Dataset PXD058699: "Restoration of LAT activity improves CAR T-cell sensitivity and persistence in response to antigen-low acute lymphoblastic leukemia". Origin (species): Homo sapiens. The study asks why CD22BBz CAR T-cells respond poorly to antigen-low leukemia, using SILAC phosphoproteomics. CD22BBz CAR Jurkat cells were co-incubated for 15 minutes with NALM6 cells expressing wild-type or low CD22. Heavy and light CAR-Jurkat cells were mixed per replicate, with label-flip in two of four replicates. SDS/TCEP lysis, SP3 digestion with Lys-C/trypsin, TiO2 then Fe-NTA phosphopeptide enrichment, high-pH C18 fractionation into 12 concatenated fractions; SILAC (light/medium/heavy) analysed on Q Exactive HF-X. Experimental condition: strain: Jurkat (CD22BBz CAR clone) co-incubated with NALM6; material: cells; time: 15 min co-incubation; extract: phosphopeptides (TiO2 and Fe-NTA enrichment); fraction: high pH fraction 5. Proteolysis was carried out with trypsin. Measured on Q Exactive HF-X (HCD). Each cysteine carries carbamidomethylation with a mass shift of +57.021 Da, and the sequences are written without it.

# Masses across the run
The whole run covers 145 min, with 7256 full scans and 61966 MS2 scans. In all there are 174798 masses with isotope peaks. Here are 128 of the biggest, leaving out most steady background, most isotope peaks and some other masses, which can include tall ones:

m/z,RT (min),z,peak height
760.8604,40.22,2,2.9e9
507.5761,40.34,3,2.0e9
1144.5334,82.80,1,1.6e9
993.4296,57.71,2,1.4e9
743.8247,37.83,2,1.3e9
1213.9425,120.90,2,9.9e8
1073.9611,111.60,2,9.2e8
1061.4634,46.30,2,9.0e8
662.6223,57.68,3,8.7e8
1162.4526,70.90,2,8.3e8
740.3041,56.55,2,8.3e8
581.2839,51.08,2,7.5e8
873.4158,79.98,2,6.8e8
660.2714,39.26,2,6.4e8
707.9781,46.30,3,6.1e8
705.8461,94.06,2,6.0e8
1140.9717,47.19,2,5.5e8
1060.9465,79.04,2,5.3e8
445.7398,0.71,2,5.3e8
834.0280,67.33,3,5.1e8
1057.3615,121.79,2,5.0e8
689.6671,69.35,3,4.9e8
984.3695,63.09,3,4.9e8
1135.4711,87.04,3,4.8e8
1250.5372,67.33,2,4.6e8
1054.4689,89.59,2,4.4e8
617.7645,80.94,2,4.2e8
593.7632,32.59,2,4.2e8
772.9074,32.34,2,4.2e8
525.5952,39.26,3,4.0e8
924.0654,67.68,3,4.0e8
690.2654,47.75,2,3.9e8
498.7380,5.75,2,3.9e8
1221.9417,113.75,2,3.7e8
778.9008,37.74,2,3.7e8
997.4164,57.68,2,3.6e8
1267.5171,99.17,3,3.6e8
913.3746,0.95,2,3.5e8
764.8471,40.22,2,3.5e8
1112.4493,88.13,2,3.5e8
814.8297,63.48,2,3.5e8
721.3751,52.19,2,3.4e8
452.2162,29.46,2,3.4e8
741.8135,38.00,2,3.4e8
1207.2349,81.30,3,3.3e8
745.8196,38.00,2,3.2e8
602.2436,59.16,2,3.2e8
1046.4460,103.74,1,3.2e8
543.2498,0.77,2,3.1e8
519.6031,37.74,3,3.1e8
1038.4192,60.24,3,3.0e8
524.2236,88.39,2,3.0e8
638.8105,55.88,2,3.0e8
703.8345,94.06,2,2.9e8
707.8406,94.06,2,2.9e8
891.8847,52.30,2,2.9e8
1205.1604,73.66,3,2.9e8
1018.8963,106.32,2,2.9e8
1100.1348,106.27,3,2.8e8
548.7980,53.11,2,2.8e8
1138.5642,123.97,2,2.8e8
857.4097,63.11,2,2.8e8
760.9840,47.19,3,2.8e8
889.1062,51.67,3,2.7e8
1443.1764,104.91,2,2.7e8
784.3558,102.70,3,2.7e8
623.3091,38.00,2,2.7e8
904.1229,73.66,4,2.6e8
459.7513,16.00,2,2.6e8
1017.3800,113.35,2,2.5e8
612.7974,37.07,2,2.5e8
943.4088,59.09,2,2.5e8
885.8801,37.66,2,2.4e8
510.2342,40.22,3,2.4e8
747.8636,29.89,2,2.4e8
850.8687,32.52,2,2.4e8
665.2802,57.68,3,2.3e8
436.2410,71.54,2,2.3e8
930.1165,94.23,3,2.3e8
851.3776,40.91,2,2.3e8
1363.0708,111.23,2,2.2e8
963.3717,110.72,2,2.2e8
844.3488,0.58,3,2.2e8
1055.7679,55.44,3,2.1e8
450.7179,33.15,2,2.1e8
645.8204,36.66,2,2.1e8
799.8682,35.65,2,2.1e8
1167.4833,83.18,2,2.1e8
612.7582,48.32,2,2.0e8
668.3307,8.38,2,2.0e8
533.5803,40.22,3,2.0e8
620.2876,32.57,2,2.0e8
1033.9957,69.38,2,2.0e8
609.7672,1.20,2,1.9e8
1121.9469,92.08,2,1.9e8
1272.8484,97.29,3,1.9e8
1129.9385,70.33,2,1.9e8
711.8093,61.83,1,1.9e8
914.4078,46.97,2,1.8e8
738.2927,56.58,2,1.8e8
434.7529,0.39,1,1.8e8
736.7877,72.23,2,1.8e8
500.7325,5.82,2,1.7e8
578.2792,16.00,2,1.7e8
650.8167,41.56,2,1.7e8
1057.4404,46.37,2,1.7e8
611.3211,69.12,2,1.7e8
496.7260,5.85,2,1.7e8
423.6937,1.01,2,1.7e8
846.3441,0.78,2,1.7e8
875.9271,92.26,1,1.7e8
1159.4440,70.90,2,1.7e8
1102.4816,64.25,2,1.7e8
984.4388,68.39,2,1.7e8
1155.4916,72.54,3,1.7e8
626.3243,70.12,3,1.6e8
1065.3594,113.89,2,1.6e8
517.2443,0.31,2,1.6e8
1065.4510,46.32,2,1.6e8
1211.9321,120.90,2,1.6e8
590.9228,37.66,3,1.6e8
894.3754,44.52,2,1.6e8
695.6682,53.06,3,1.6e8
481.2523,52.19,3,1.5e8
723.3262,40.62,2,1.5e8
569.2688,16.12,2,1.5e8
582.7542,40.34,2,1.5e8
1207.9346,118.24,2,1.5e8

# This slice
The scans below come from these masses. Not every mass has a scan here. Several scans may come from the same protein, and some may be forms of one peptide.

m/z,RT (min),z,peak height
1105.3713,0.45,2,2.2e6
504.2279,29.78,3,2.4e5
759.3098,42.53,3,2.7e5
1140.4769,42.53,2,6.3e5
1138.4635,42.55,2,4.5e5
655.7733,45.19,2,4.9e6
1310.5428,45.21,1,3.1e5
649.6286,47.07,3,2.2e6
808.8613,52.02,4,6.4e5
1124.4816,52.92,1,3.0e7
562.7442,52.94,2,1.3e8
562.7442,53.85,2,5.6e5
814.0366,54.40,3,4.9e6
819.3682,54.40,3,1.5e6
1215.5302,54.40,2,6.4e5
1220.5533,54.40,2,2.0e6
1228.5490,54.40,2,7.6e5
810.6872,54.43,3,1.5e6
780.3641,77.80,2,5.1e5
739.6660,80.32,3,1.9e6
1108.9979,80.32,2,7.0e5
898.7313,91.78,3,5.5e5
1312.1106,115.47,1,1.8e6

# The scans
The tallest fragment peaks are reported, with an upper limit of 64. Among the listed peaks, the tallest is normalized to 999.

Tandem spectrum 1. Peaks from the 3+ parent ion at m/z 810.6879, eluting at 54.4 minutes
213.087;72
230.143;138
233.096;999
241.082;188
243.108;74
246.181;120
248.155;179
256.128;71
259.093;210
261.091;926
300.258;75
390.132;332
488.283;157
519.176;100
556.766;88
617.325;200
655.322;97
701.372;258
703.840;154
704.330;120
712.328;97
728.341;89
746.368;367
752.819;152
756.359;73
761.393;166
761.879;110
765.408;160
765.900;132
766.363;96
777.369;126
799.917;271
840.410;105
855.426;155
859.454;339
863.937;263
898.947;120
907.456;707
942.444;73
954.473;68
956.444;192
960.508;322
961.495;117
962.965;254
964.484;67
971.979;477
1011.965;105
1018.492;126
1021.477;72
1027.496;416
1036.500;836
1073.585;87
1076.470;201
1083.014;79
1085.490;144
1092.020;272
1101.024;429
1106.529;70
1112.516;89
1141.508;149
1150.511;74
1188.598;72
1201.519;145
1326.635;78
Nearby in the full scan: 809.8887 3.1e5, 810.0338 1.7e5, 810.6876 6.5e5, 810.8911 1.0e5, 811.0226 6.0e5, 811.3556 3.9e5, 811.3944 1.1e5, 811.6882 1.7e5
Best hit: MEEESQS[Phospho]QGRDLTLEENQVK (98%)
Protein: Structural maintenance of chromosomes protein 1A (SMC1A, Q14683)
Matched peaks: 246.181 y2 | 488.283 y4 | 617.325 y5 | 746.368 y6 | 859.454 y7 | 960.508 y8 | 1073.585 y9 | 701.372 y12++ | 956.444 y16++ | 1085.490 y18++ | 261.091 b2 | 390.132 b3 | 519.176 b4 | 799.917 y14-H3PO4++ | 863.937 y15-H3PO4++ | 907.456 y16-H3PO4++ | 971.979 y17-H3PO4++ | 1011.965 y17-H2O++ | 1036.500 y18-H3PO4++ | 1101.024 y19-H3PO4++ | 233.096 a2 | 241.082 internal-EE-H2O | 243.108 internal-NQ | 259.093 internal-EE

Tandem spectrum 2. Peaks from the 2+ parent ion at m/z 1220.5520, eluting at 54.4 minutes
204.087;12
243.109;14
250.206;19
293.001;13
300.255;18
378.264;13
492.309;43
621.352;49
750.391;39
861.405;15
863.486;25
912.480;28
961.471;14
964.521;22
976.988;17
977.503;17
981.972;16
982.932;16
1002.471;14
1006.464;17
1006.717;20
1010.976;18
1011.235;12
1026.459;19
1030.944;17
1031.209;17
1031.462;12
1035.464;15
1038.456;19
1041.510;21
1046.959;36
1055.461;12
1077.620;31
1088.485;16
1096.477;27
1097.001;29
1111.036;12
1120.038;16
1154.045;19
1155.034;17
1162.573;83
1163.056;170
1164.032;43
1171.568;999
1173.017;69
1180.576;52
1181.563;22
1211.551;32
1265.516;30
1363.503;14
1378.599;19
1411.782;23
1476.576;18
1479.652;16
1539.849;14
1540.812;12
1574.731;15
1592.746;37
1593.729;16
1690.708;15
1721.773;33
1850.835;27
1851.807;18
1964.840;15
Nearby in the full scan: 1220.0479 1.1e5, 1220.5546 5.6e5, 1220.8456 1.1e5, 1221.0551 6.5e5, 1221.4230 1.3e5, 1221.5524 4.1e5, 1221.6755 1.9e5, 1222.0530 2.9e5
Best hit: MEEES[Phospho]QSQGR[Label:13C(6)]DLTLEENQVK[Label:2H(4)] (60%); or MEEESQS[Phospho]QGR[Label:13C(6)]DLTLEENQVK[Label:2H(4)] (40%)
Positional isomers that this scan does not fully resolve.
Protein: Structural maintenance of chromosomes protein 1A (SMC1A, Q14683)
Matched peaks (first sequence): 250.206 y2 | 378.264 y3 | 492.309 y4 | 621.352 y5 | 750.391 y6 | 863.486 y7 | 964.521 y8 | 1077.620 y9 | 1411.782 y12 | 1539.849 y13 | 961.471 y16++ | 1155.034 y19++ | 1363.503 b11 | 1476.576 b12 | 1690.708 b14 | 912.480 y16-H3PO4++ | 976.988 y17-H3PO4++ | 1041.510 y18-H3PO4++ | 1265.516 b11-H3PO4 | 1378.599 b12-H3PO4 | 1479.652 b13-H3PO4 | 1592.746 b14-H3PO4 | 1721.773 b15-H3PO4 | 861.405 b15-H3PO4++ | 1850.835 b16-H3PO4 | 1964.840 b17-H3PO4 | 982.932 b17-H3PO4++ | 1046.959 b18-H3PO4++ | 1096.477 b19-H3PO4++ | 1171.568 parent-H3PO4++ | 1211.551 parent-H2O++ | 243.109 internal-NQ

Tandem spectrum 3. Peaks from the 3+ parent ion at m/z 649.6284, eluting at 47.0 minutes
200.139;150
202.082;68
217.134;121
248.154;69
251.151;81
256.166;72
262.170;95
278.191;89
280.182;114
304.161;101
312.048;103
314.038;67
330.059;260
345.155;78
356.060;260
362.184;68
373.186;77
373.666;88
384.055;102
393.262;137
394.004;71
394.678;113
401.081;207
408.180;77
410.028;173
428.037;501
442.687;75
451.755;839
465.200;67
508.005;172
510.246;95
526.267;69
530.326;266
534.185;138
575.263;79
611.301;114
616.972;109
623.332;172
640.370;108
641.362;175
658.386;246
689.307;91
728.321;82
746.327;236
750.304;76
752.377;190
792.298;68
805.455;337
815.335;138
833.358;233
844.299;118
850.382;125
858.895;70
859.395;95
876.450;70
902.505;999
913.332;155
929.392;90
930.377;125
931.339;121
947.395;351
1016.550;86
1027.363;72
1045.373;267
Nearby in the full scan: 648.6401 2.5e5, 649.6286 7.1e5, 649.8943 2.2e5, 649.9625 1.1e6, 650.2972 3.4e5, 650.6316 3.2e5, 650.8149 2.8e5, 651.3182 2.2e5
Best hit: K[Label:2H(4)]DEES[Phospho]GGGSNPFQHLEK[Label:2H(4)] (98%)
Protein: Coatomer subunit gamma-1 (COPG1, Q9Y678)
Matched peaks: 280.182 y2 | 393.262 y3 | 530.326 y4 | 658.386 y5 | 805.455 y6 | 902.505 y7 | 451.755 y7++ | 1016.550 y8 | 850.382 y15++ | 248.154 b2 | 844.299 b8 | 931.339 b9 | 1045.373 b10 | 262.170 y2-H2O | 640.370 y5-H2O | 641.362 y5-NH3 | 858.895 y16-H3PO4++ | 575.263 b5-H3PO4 | 689.307 b7-H3PO4 | 345.155 b7-H3PO4++ | 746.327 b8-H3PO4 | 373.666 b8-H3PO4++ | 833.358 b9-H3PO4 | 913.332 b9-H2O | 947.395 b10-H3PO4 | 1027.363 b10-H2O | 616.972 parent-H3PO4+++ | 202.082 internal-SN | 251.151 internal-HL | 373.186 internal-PFQ | 510.246 internal-PFQH | 623.332 internal-PFQHL | 752.377 internal-PFQHLE | 859.395 y16-H3PO4++ isotope

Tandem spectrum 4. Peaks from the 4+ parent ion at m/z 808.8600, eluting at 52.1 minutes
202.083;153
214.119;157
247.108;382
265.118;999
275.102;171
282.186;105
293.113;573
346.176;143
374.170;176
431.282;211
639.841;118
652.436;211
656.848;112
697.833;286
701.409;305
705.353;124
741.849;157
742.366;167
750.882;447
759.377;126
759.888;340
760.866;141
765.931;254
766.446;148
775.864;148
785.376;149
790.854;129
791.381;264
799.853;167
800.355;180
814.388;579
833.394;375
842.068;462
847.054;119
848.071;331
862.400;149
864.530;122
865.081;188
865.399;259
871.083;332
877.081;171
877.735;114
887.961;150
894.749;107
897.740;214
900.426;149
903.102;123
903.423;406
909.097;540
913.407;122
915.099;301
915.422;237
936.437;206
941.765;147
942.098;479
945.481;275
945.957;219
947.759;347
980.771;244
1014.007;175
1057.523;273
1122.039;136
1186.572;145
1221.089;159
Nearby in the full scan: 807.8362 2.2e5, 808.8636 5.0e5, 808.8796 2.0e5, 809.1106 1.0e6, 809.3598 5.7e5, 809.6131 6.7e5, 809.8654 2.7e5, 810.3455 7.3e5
Best hit: EYVNSTS[Phospho]EESHDEDEIR[Label:13C(6)]PVQQQDLHR[Label:13C(6)] (45%); or EYVNS[Phospho]TSEESHDEDEIR[Label:13C(6)]PVQQQDLHR[Label:13C(6)] (30%); or EYVNST[Phospho]SEESHDEDEIR[Label:13C(6)]PVQQQDLHR[Label:13C(6)] (15%)
Positional isomers that this scan does not fully resolve.
Protein: Outer mitochondrial transmembrane helix translocase (ATAD1, Q8NBU5)
Matched peaks (first sequence): 431.282 y3 | 701.409 y11++ | 765.931 y12++ | 887.961 y14++ | 945.481 y15++ | 1014.007 y16++ | 1057.523 y17++ | 705.353 y17+++ | 1122.039 y18++ | 1186.572 y19++ | 791.381 y19+++ | 847.054 y20+++ | 947.759 y23+++ | 980.771 y24+++ | 293.113 b2 | 1221.089 y20-H3PO4++ | 275.102 b2-H2O | 374.170 b3-H2O | 265.118 a2

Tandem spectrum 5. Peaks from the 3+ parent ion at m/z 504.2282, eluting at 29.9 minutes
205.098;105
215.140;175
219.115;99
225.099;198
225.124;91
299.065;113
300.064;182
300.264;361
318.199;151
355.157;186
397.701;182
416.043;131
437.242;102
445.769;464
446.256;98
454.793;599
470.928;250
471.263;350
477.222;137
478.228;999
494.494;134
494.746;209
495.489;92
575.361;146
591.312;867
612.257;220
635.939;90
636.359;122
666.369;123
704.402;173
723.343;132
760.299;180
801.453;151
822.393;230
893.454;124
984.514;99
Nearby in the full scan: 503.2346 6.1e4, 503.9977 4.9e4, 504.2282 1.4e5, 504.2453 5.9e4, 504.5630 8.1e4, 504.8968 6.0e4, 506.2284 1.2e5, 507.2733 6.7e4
Best hit: GFSHNS[Phospho]PLICHR[Label:13C(6)] (90%); or GFS[Phospho]HNSPLICHR[Label:13C(6)] (5%)
Positional isomers that this scan does not fully resolve.
Protein: Zinc finger protein 227 (ZNF227, Q86WZ6)
Matched peaks (first sequence): 318.199 y2 | 478.228 y3 | 591.312 y4 | 704.402 y5 | 801.453 y6 | 205.098 b2 | 984.514 y8-H3PO4 | 612.257 b6-H3PO4 | 355.157 b7-H3PO4++ | 822.393 b8-H3PO4

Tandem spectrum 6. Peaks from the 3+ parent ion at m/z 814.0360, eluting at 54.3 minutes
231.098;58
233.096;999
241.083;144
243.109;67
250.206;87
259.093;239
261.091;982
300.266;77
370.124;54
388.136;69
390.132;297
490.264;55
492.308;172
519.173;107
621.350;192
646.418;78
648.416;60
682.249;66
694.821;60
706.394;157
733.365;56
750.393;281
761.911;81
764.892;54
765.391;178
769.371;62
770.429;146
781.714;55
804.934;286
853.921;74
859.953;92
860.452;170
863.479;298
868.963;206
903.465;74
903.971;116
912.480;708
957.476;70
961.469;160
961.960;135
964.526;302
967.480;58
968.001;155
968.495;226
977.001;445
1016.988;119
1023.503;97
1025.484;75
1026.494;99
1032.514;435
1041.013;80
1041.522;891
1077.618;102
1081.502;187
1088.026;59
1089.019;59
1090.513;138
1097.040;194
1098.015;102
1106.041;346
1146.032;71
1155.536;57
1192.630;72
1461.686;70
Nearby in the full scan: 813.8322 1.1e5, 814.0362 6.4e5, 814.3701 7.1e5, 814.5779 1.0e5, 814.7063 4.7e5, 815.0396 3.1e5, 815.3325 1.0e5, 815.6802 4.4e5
Compared with scan 1, the neutral mass is about 10.04 Da heavier. Recurring here: scan 1's b2, b3 and b4. Shifted by that mass, divided by the ion's charge: that scan's y12++ to 706.394, y16++ to 961.469, y18++ to 1090.513.
Best hit: MEEESQS[Phospho]QGR[Label:13C(6)]DLTLEENQVK[Label:2H(4)] (99%)
Protein: Structural maintenance of chromosomes protein 1A (SMC1A, Q14683)
Matched peaks: 250.206 y2 | 492.308 y4 | 621.350 y5 | 750.393 y6 | 863.479 y7 | 964.526 y8 | 1077.618 y9 | 1192.630 y10 | 706.394 y12++ | 770.429 y13++ | 853.921 y14++ | 961.469 y16++ | 1090.513 y18++ | 261.091 b2 | 390.132 b3 | 519.173 b4 | 682.249 b11++ | 733.365 y6-NH3 | 761.911 y13-NH3++ | 804.934 y14-H3PO4++ | 868.963 y15-H3PO4++ | 912.480 y16-H3PO4++ | 977.001 y17-H3PO4++ | 1016.988 y17-H2O++ | 1041.522 y18-H3PO4++ | 1081.502 y18-H2O++ | 1106.041 y19-H3PO4++ | 1146.032 y19-H2O++ | 233.096 a2 | 231.098 internal-EE-CO | 241.083 internal-EE-H2O | 243.109 internal-NQ | 259.093 internal-EE | 370.124 internal-EEE-H2O | 388.136 internal-EEE

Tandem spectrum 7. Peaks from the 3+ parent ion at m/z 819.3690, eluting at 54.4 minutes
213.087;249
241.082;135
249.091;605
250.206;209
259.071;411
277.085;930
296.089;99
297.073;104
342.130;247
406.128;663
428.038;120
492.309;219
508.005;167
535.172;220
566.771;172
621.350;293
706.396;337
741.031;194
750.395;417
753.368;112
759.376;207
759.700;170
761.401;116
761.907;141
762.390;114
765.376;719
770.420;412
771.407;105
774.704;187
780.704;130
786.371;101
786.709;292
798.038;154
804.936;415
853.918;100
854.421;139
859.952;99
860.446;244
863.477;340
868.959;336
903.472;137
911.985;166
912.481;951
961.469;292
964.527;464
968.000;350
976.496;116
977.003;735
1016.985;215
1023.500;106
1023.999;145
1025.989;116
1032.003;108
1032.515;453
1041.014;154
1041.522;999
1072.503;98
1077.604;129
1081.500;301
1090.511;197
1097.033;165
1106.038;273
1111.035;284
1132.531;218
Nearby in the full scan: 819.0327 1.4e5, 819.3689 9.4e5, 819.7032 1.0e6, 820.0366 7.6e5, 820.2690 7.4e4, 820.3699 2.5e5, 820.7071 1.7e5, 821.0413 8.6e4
Against scan 6, this peptide measures about 16.00 Da heavier. The peaks in common include that scan's y7, y8, y9, y12++, y13++, y14++, y16++ and y18++. Moved by the same mass: that scan's b2 to 277.085, b3 to 406.128, b4 to 535.172.
Best hit: M[Oxidation]EEESQS[Phospho]QGR[Label:13C(6)]DLTLEENQVK[Label:2H(4)] (99%)
Protein: Structural maintenance of chromosomes protein 1A (SMC1A, Q14683)
Matched peaks: 250.206 y2 | 492.309 y4 | 621.350 y5 | 750.395 y6 | 863.477 y7 | 964.527 y8 | 1077.604 y9 | 706.396 y12++ | 770.420 y13++ | 853.918 y14++ | 961.469 y16++ | 1025.989 y17++ | 1090.511 y18++ | 277.085 b2 | 406.128 b3 | 535.172 b4 | 761.907 y13-NH3++ | 804.936 y14-H3PO4++ | 868.959 y15-H3PO4++ | 912.481 y16-H3PO4++ | 977.003 y17-H3PO4++ | 1016.985 y17-H2O++ | 1041.522 y18-H3PO4++ | 1081.500 y18-H2O++ | 1106.038 y19-H3PO4++ | 213.087 b2-CH4SO | 259.071 b2-H2O | 342.130 b3-CH4SO | 249.091 a2 | 786.709 parent-H3PO4+++ | 798.038 parent-CH4SO+++ | 854.421 y14++ isotope

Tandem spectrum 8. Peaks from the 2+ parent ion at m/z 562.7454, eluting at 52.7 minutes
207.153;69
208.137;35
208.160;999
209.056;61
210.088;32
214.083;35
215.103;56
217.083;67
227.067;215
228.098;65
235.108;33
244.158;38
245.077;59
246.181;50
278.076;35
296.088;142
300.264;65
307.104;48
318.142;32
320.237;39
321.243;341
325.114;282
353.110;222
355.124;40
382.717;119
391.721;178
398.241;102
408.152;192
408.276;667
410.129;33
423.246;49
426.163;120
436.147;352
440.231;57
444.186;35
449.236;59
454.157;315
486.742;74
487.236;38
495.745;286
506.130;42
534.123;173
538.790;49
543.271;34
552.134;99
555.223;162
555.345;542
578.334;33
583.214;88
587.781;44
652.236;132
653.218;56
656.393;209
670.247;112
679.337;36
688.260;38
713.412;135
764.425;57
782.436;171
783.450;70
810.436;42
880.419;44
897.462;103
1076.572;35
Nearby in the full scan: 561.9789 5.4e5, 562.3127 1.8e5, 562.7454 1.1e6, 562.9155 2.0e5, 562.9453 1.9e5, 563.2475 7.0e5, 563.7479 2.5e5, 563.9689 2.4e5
Best hit: EDS[Phospho]GTFSLGK[Label:2H(4)] (99%)
Protein: Interferon-inducible double-stranded RNA-dependent protein kinase activator A (PRKRA, O75569)
Matched peaks: 208.160 y2 | 321.243 y3 | 408.276 y4 | 555.345 y5 | 656.393 y6 | 713.412 y7 | 880.419 y8 | 245.077 b2 | 782.436 y8-H3PO4 | 391.721 y8-H3PO4++ | 897.462 y9-H3PO4 | 449.236 y9-H3PO4++ | 227.067 b2-H2O | 552.134 b5-H2O | 217.083 a2 | 235.108 internal-FS

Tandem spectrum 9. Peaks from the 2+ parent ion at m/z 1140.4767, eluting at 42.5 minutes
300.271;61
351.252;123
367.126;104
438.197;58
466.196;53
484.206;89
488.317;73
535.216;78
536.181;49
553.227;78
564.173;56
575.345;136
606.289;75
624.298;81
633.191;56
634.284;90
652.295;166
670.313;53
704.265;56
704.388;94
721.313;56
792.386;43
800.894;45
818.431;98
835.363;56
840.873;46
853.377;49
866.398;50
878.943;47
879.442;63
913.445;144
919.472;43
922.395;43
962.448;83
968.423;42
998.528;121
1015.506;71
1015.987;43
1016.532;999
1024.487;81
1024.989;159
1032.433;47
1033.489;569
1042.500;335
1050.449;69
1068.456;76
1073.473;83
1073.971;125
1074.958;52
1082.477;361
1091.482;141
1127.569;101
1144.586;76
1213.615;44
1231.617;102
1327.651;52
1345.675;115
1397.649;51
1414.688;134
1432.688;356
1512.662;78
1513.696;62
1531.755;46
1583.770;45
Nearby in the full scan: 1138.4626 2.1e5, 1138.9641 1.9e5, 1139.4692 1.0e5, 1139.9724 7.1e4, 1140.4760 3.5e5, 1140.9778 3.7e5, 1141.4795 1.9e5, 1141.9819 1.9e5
Best hit: EES[Phospho]GVSVS[Phospho]NSQPTNESHSIK[Label:2H(4)] (50%); or EES[Phospho]GVS[Phospho]VSNSQPTNESHSIK[Label:2H(4)] (35%); or EES[Phospho]GVSVSNS[Phospho]QPTNESHSIK[Label:2H(4)] (15%)
Positional isomers that this scan does not fully resolve.
Protein: Equilibrative nucleoside transporter 1 (SLC29A1, Q99808)
Matched peaks (first sequence): 351.252 y3 | 488.317 y4 | 575.345 y5 | 704.388 y6 | 818.431 y7 | 919.472 y8 | 1016.532 y9 | 1144.586 y10 | 1231.617 y11 | 1345.675 y12 | 1512.662 y13 | 998.528 y9-H2O | 1127.569 y10-NH3 | 1213.615 y11-H2O | 1327.651 y12-H2O | 1414.688 y13-H3PO4 | 800.894 y15-H3PO4++ | 840.873 y15-H2O++ | 878.943 y17-H3PO4++ | 962.448 y18-H3PO4++ | 484.206 b5-H3PO4 | 564.173 b5-H2O | 670.313 b7-H3PO4 | 1091.482 parent-H3PO4++ | 879.442 y17-H3PO4++ isotope

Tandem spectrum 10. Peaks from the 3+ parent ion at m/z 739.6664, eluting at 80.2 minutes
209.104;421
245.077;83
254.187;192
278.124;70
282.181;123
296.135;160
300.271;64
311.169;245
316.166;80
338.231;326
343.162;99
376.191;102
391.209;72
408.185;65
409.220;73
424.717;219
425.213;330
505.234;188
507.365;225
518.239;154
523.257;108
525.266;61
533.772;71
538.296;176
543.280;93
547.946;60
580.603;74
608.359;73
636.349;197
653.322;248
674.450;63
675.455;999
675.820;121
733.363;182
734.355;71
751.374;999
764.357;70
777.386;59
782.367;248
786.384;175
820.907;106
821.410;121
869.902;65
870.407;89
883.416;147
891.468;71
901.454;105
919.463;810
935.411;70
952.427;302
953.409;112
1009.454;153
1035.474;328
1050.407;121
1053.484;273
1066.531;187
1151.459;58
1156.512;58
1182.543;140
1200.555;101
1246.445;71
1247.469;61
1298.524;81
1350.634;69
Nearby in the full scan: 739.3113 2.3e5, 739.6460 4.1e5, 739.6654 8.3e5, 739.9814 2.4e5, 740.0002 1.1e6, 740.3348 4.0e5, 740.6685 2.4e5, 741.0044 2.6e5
Best hit: AHSLGGLDPAFTS[Phospho]TEDLNCK[Label:2H(4)] (95%)
Protein: Signal-induced proliferation-associated 1-like protein 3 (SIPA1L3, O60292)
Matched peaks: 311.169 y2 | 425.213 y3 | 538.296 y4 | 653.322 y5 | 782.367 y6 | 883.416 y7 | 1050.407 y8 | 1151.459 y9 | 1298.524 y10 | 209.104 b2 | 296.135 b3 | 409.220 b4 | 523.257 b6 | 636.349 b7 | 751.374 b8 | 376.191 b8++ | 424.717 b9++ | 919.463 b10 | 1066.531 b11 | 533.772 b11++ | 408.185 y3-NH3 | 764.357 y6-H2O | 952.427 y8-H3PO4 | 1053.484 y9-H3PO4 | 1200.555 y10-H3PO4 | 278.124 b3-H2O | 391.209 b4-H2O | 733.363 b8-H2O | 901.454 b10-H2O | 891.468 a10 | 245.077 internal-ED | 316.166 internal-PAF | 343.162 internal-DLN

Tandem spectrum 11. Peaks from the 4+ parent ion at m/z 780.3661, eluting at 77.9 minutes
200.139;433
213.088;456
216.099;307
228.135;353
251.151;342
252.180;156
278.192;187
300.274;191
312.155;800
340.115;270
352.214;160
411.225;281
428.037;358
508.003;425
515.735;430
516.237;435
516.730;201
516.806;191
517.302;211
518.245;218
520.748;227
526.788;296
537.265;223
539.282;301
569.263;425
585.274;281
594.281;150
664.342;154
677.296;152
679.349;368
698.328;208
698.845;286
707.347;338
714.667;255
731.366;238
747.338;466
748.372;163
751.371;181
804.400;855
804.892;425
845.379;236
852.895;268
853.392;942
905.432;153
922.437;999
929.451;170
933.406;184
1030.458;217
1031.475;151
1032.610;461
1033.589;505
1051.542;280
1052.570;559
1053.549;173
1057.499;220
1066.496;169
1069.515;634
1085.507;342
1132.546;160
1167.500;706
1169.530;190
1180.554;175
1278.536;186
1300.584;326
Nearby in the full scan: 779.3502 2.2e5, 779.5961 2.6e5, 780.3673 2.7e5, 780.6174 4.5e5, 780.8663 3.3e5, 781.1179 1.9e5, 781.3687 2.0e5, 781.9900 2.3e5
Best hit: NLLHADSNGYTNLPDVVQPSHS[Phospho]PTENSK[Label:2H(4)] (85%)
Protein: Misshapen-like kinase 1 (MINK1, Q8N4C8)
Matched peaks: 352.214 y3 | 679.349 y6 | 1167.500 y10 | 853.392 y15++ | 569.263 y15+++ | 228.135 b2 | 664.342 b6 | 751.371 b7 | 922.437 b9 | 1085.507 b10 | 1300.584 b12 | 707.347 b13++ | 748.372 y7-H3PO4 | 1069.515 y10-H3PO4 | 1278.536 y11-NH3 | 804.400 y15-H3PO4++ | 1169.530 b11-NH3 | 585.274 b11-NH3++ | 698.328 b13-H2O++ | 200.139 a2 | 213.088 internal-PD | 216.099 internal-TN | 251.151 internal-LH | 312.155 internal-PDV | 411.225 internal-PDVV | 539.282 internal-PDVVQ

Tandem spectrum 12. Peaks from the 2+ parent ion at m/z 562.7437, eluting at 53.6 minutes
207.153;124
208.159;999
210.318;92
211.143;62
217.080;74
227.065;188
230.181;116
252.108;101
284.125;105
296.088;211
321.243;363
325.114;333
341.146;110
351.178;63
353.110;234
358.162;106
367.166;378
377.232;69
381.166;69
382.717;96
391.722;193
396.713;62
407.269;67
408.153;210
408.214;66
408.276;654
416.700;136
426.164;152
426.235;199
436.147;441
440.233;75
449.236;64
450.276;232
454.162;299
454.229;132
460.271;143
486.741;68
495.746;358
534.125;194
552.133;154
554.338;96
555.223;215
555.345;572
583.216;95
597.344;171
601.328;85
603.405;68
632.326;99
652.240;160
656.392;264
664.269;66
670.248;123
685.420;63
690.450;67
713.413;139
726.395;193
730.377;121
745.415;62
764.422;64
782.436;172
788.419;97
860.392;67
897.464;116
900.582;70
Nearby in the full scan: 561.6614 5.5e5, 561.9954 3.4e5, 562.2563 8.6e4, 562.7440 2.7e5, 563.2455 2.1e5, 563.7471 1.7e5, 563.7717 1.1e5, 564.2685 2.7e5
Same precursor as scan 8. The peaks in common include that scan's y2, y3, y4, y5, y6 and y7.
Best hit: EDS[Phospho]GTFSLGK[Label:2H(4)] (99%)
Protein: Interferon-inducible double-stranded RNA-dependent protein kinase activator A (PRKRA, O75569)
Matched peaks: 208.159 y2 | 321.243 y3 | 408.276 y4 | 555.345 y5 | 656.392 y6 | 713.413 y7 | 782.436 y8-H3PO4 | 391.722 y8-H3PO4++ | 897.464 y9-H3PO4 | 449.236 y9-H3PO4++ | 227.065 b2-H2O | 552.133 b5-H2O | 217.080 a2

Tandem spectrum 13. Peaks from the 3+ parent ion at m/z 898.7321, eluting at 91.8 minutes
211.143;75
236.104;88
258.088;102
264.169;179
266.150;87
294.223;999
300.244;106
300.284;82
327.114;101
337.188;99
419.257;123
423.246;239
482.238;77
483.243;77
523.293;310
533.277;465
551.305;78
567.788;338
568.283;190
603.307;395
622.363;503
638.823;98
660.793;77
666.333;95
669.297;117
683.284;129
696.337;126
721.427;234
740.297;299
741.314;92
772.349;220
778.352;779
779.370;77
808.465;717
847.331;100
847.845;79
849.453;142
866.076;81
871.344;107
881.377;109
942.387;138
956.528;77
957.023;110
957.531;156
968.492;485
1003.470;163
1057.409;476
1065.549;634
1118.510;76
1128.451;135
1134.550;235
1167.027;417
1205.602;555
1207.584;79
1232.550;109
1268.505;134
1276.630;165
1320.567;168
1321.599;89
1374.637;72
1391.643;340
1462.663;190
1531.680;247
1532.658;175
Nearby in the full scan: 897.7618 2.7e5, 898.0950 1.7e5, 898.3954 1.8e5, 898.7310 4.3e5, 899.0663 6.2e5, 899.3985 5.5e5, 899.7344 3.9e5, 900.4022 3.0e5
Best hit: MK[Label:2H(4)]PPAACAGDMADAAS[Phospho]PCSVVNDLR[Label:13C(6)] (99%)
Protein: Thimet oligopeptidase (THOP1, P52888)
Matched peaks: 294.223 y2 | 523.293 y4 | 622.363 y5 | 721.427 y6 | 808.465 y7 | 968.492 y8 | 1065.549 y9 | 533.277 y9++ | 1232.550 y10 | 1374.637 y12 | 264.169 b2 | 1003.470 b10 | 1320.567 b13 | 660.793 b13++ | 1462.663 b15 | 1134.550 y10-H3PO4 | 567.788 y10-H3PO4++ | 1205.602 y11-H3PO4 | 603.307 y11-H3PO4++ | 1276.630 y12-H3PO4 | 638.823 y12-H3PO4++ | 696.337 y13-H3PO4++ | 1118.510 y22-H3PO4++ | 1167.027 y23-H3PO4++ | 1531.680 b16-H3PO4 | 866.076 parent-H3PO4+++ | 266.150 internal-PPA | 337.188 internal-PPAA

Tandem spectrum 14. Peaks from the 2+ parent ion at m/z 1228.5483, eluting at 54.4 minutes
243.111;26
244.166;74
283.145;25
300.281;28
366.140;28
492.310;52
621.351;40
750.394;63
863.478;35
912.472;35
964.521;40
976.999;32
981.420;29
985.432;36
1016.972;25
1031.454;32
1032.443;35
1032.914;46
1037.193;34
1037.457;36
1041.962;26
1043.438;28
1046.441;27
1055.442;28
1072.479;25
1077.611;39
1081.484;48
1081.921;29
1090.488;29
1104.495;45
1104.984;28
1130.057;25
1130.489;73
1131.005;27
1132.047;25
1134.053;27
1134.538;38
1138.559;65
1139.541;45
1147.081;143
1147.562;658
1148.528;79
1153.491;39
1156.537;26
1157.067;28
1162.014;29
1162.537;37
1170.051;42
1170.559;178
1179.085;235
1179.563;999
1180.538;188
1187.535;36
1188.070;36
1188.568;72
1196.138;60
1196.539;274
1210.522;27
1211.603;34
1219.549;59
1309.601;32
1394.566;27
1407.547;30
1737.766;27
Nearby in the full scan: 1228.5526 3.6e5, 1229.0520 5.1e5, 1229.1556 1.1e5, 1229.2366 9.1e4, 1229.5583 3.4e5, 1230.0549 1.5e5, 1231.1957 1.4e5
Same neutral mass as scan 7, in a different charge state and at about the same time. Recurring here: scan 7's y4, y5, y6, y7, y8 and y9.
Best hit: M[Oxidation]EEESQS[Phospho]QGR[Label:13C(6)]DLTLEENQVK[Label:2H(4)] (60%); or M[Oxidation]EEES[Phospho]QSQGR[Label:13C(6)]DLTLEENQVK[Label:2H(4)] (35%)
Positional isomers that this scan does not fully resolve.
Protein: Structural maintenance of chromosomes protein 1A (SMC1A, Q14683)
Matched peaks (first sequence): 492.310 y4 | 621.351 y5 | 750.394 y6 | 863.478 y7 | 964.521 y8 | 1077.611 y9 | 1153.491 b19++ | 912.472 y16-H3PO4++ | 976.999 y17-H3PO4++ | 1016.972 y17-H2O++ | 1737.766 b15-H3PO4 | 1104.495 b19-H3PO4++ | 1179.563 parent-H3PO4++ | 1219.549 parent-H2O++

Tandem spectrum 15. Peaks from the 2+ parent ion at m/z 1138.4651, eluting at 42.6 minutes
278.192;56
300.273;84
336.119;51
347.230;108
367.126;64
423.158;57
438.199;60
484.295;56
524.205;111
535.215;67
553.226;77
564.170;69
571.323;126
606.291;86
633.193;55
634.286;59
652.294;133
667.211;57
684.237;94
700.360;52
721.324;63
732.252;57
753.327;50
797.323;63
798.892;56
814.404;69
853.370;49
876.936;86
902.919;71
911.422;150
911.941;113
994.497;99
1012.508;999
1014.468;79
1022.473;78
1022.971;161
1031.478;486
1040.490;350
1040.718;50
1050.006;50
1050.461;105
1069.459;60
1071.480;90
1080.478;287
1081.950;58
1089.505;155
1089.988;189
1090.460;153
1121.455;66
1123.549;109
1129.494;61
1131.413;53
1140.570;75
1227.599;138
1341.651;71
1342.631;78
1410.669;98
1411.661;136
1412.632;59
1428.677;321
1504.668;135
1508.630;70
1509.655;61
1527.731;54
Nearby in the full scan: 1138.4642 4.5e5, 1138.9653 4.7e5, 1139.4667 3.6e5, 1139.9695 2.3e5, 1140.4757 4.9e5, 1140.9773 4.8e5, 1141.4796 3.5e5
Best hit: EES[Phospho]GVS[Phospho]VSNSQPTNESHSIK (95%)
Protein: Equilibrative nucleoside transporter 1 (SLC29A1, Q99808)
Matched peaks: 347.230 y3 | 484.295 y4 | 571.323 y5 | 700.360 y6 | 814.404 y7 | 1012.508 y9 | 1140.570 y10 | 1227.599 y11 | 1341.651 y12 | 1428.677 y13 | 1527.731 y14 | 994.497 y9-H2O | 1123.549 y10-NH3 | 1410.669 y13-H2O | 1411.661 y13-NH3 | 798.892 y15-H3PO4++ | 876.936 y17-H3PO4++ | 564.170 b5-H2O

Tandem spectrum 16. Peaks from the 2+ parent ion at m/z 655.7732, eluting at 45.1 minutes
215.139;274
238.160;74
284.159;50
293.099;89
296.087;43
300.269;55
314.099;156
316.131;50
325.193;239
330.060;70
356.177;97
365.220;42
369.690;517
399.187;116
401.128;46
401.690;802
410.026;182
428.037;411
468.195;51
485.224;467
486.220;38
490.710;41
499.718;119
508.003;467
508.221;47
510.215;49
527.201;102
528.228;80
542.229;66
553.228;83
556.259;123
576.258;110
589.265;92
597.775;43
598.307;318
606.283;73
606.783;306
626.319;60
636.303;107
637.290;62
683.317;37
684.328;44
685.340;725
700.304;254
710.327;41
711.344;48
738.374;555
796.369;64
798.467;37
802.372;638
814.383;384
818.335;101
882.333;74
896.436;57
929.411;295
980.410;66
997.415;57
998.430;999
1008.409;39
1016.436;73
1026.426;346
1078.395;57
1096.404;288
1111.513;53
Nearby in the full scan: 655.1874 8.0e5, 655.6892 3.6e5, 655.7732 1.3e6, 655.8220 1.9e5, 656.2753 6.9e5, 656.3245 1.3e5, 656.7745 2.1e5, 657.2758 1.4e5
Best hit: TLS[Phospho]DESLCSGR[Label:13C(6)] (99%)
Protein: Signal-induced proliferation-associated 1-like protein 3 (SIPA1L3, O60292)
Matched peaks: 238.160 y2 | 325.193 y3 | 485.224 y4 | 598.307 y5 | 685.340 y6 | 814.383 y7 | 929.411 y8 | 1096.404 y9 | 215.139 b2 | 468.195 y4-NH3 | 796.369 y7-H2O | 998.430 y9-H3PO4 | 1078.395 y9-H2O | 499.718 y9-H3PO4++ | 1111.513 y10-H3PO4 | 556.259 y10-H3PO4++ | 284.159 b3-H3PO4 | 399.187 b4-H3PO4 | 528.228 b5-H3PO4 | 606.783 parent-H3PO4++

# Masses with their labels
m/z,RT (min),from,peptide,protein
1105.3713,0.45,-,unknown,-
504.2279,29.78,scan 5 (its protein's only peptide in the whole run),GFSHNS[Phospho]PLICHR[Label:13C(6)] (site uncertain),ZNF227 (rests on one peptide)
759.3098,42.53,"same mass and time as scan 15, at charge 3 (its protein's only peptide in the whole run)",EES[Phospho]GVS[Phospho]VSNSQPTNESHSIK,SLC29A1 (rests on one peptide)
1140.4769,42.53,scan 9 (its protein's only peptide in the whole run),EES[Phospho]GVSVS[Phospho]NSQPTNESHSIK[Label:2H(4)] (site uncertain),SLC29A1 (rests on one peptide)
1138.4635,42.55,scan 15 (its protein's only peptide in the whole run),EES[Phospho]GVS[Phospho]VSNSQPTNESHSIK,SLC29A1 (rests on one peptide)
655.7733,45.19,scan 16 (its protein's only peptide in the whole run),TLS[Phospho]DESLCSGR[Label:13C(6)],SIPA1L3 (rests on one peptide)
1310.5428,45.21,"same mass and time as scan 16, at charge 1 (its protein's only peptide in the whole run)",TLS[Phospho]DESLCSGR[Label:13C(6)],SIPA1L3 (rests on one peptide)
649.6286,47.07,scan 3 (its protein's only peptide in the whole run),K[Label:2H(4)]DEES[Phospho]GGGSNPFQHLEK[Label:2H(4)],COPG1 (rests on one peptide)
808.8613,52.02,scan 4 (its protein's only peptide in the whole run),EYVNSTS[Phospho]EESHDEDEIR[Label:13C(6)]PVQQQDLHR[Label:13C(6)] (site uncertain),ATAD1 (rests on one peptide)
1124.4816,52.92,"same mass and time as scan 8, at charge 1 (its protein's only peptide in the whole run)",EDS[Phospho]GTFSLGK[Label:2H(4)],PRKRA (rests on one peptide)
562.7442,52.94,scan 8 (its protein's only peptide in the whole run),EDS[Phospho]GTFSLGK[Label:2H(4)],PRKRA (rests on one peptide)
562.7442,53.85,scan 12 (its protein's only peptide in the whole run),EDS[Phospho]GTFSLGK[Label:2H(4)],PRKRA (rests on one peptide)
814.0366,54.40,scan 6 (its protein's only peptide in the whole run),MEEESQS[Phospho]QGR[Label:13C(6)]DLTLEENQVK[Label:2H(4)],SMC1A (rests on one peptide)
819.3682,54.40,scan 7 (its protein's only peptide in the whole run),M[Oxidation]EEESQS[Phospho]QGR[Label:13C(6)]DLTLEENQVK[Label:2H(4)],SMC1A (rests on one peptide)
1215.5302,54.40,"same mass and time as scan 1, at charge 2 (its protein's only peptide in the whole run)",MEEESQS[Phospho]QGRDLTLEENQVK,SMC1A (rests on one peptide)
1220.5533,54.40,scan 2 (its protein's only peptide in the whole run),MEEES[Phospho]QSQGR[Label:13C(6)]DLTLEENQVK[Label:2H(4)] (site uncertain),SMC1A (rests on one peptide)
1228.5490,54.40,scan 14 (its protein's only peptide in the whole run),M[Oxidation]EEESQS[Phospho]QGR[Label:13C(6)]DLTLEENQVK[Label:2H(4)] (site uncertain),SMC1A (rests on one peptide)
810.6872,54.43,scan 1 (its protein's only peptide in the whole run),MEEESQS[Phospho]QGRDLTLEENQVK,SMC1A (rests on one peptide)
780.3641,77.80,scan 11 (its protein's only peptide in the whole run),NLLHADSNGYTNLPDVVQPSHS[Phospho]PTENSK[Label:2H(4)],MINK1 (rests on one peptide)
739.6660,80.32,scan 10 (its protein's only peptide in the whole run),AHSLGGLDPAFTS[Phospho]TEDLNCK[Label:2H(4)],SIPA1L3 (rests on one peptide)
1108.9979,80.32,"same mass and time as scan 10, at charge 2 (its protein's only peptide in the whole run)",AHSLGGLDPAFTS[Phospho]TEDLNCK[Label:2H(4)],SIPA1L3 (rests on one peptide)
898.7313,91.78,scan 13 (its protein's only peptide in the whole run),MK[Label:2H(4)]PPAACAGDMADAAS[Phospho]PCSVVNDLR[Label:13C(6)],THOP1 (rests on one peptide)
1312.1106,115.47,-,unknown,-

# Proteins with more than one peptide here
- Scans 10 and 16: 2 peptides of Signal-induced proliferation-associated 1-like protein 3 (SIPA1L3, O60292). These scans cover residues 389-408 and 1542-1552 of its 1781 residues.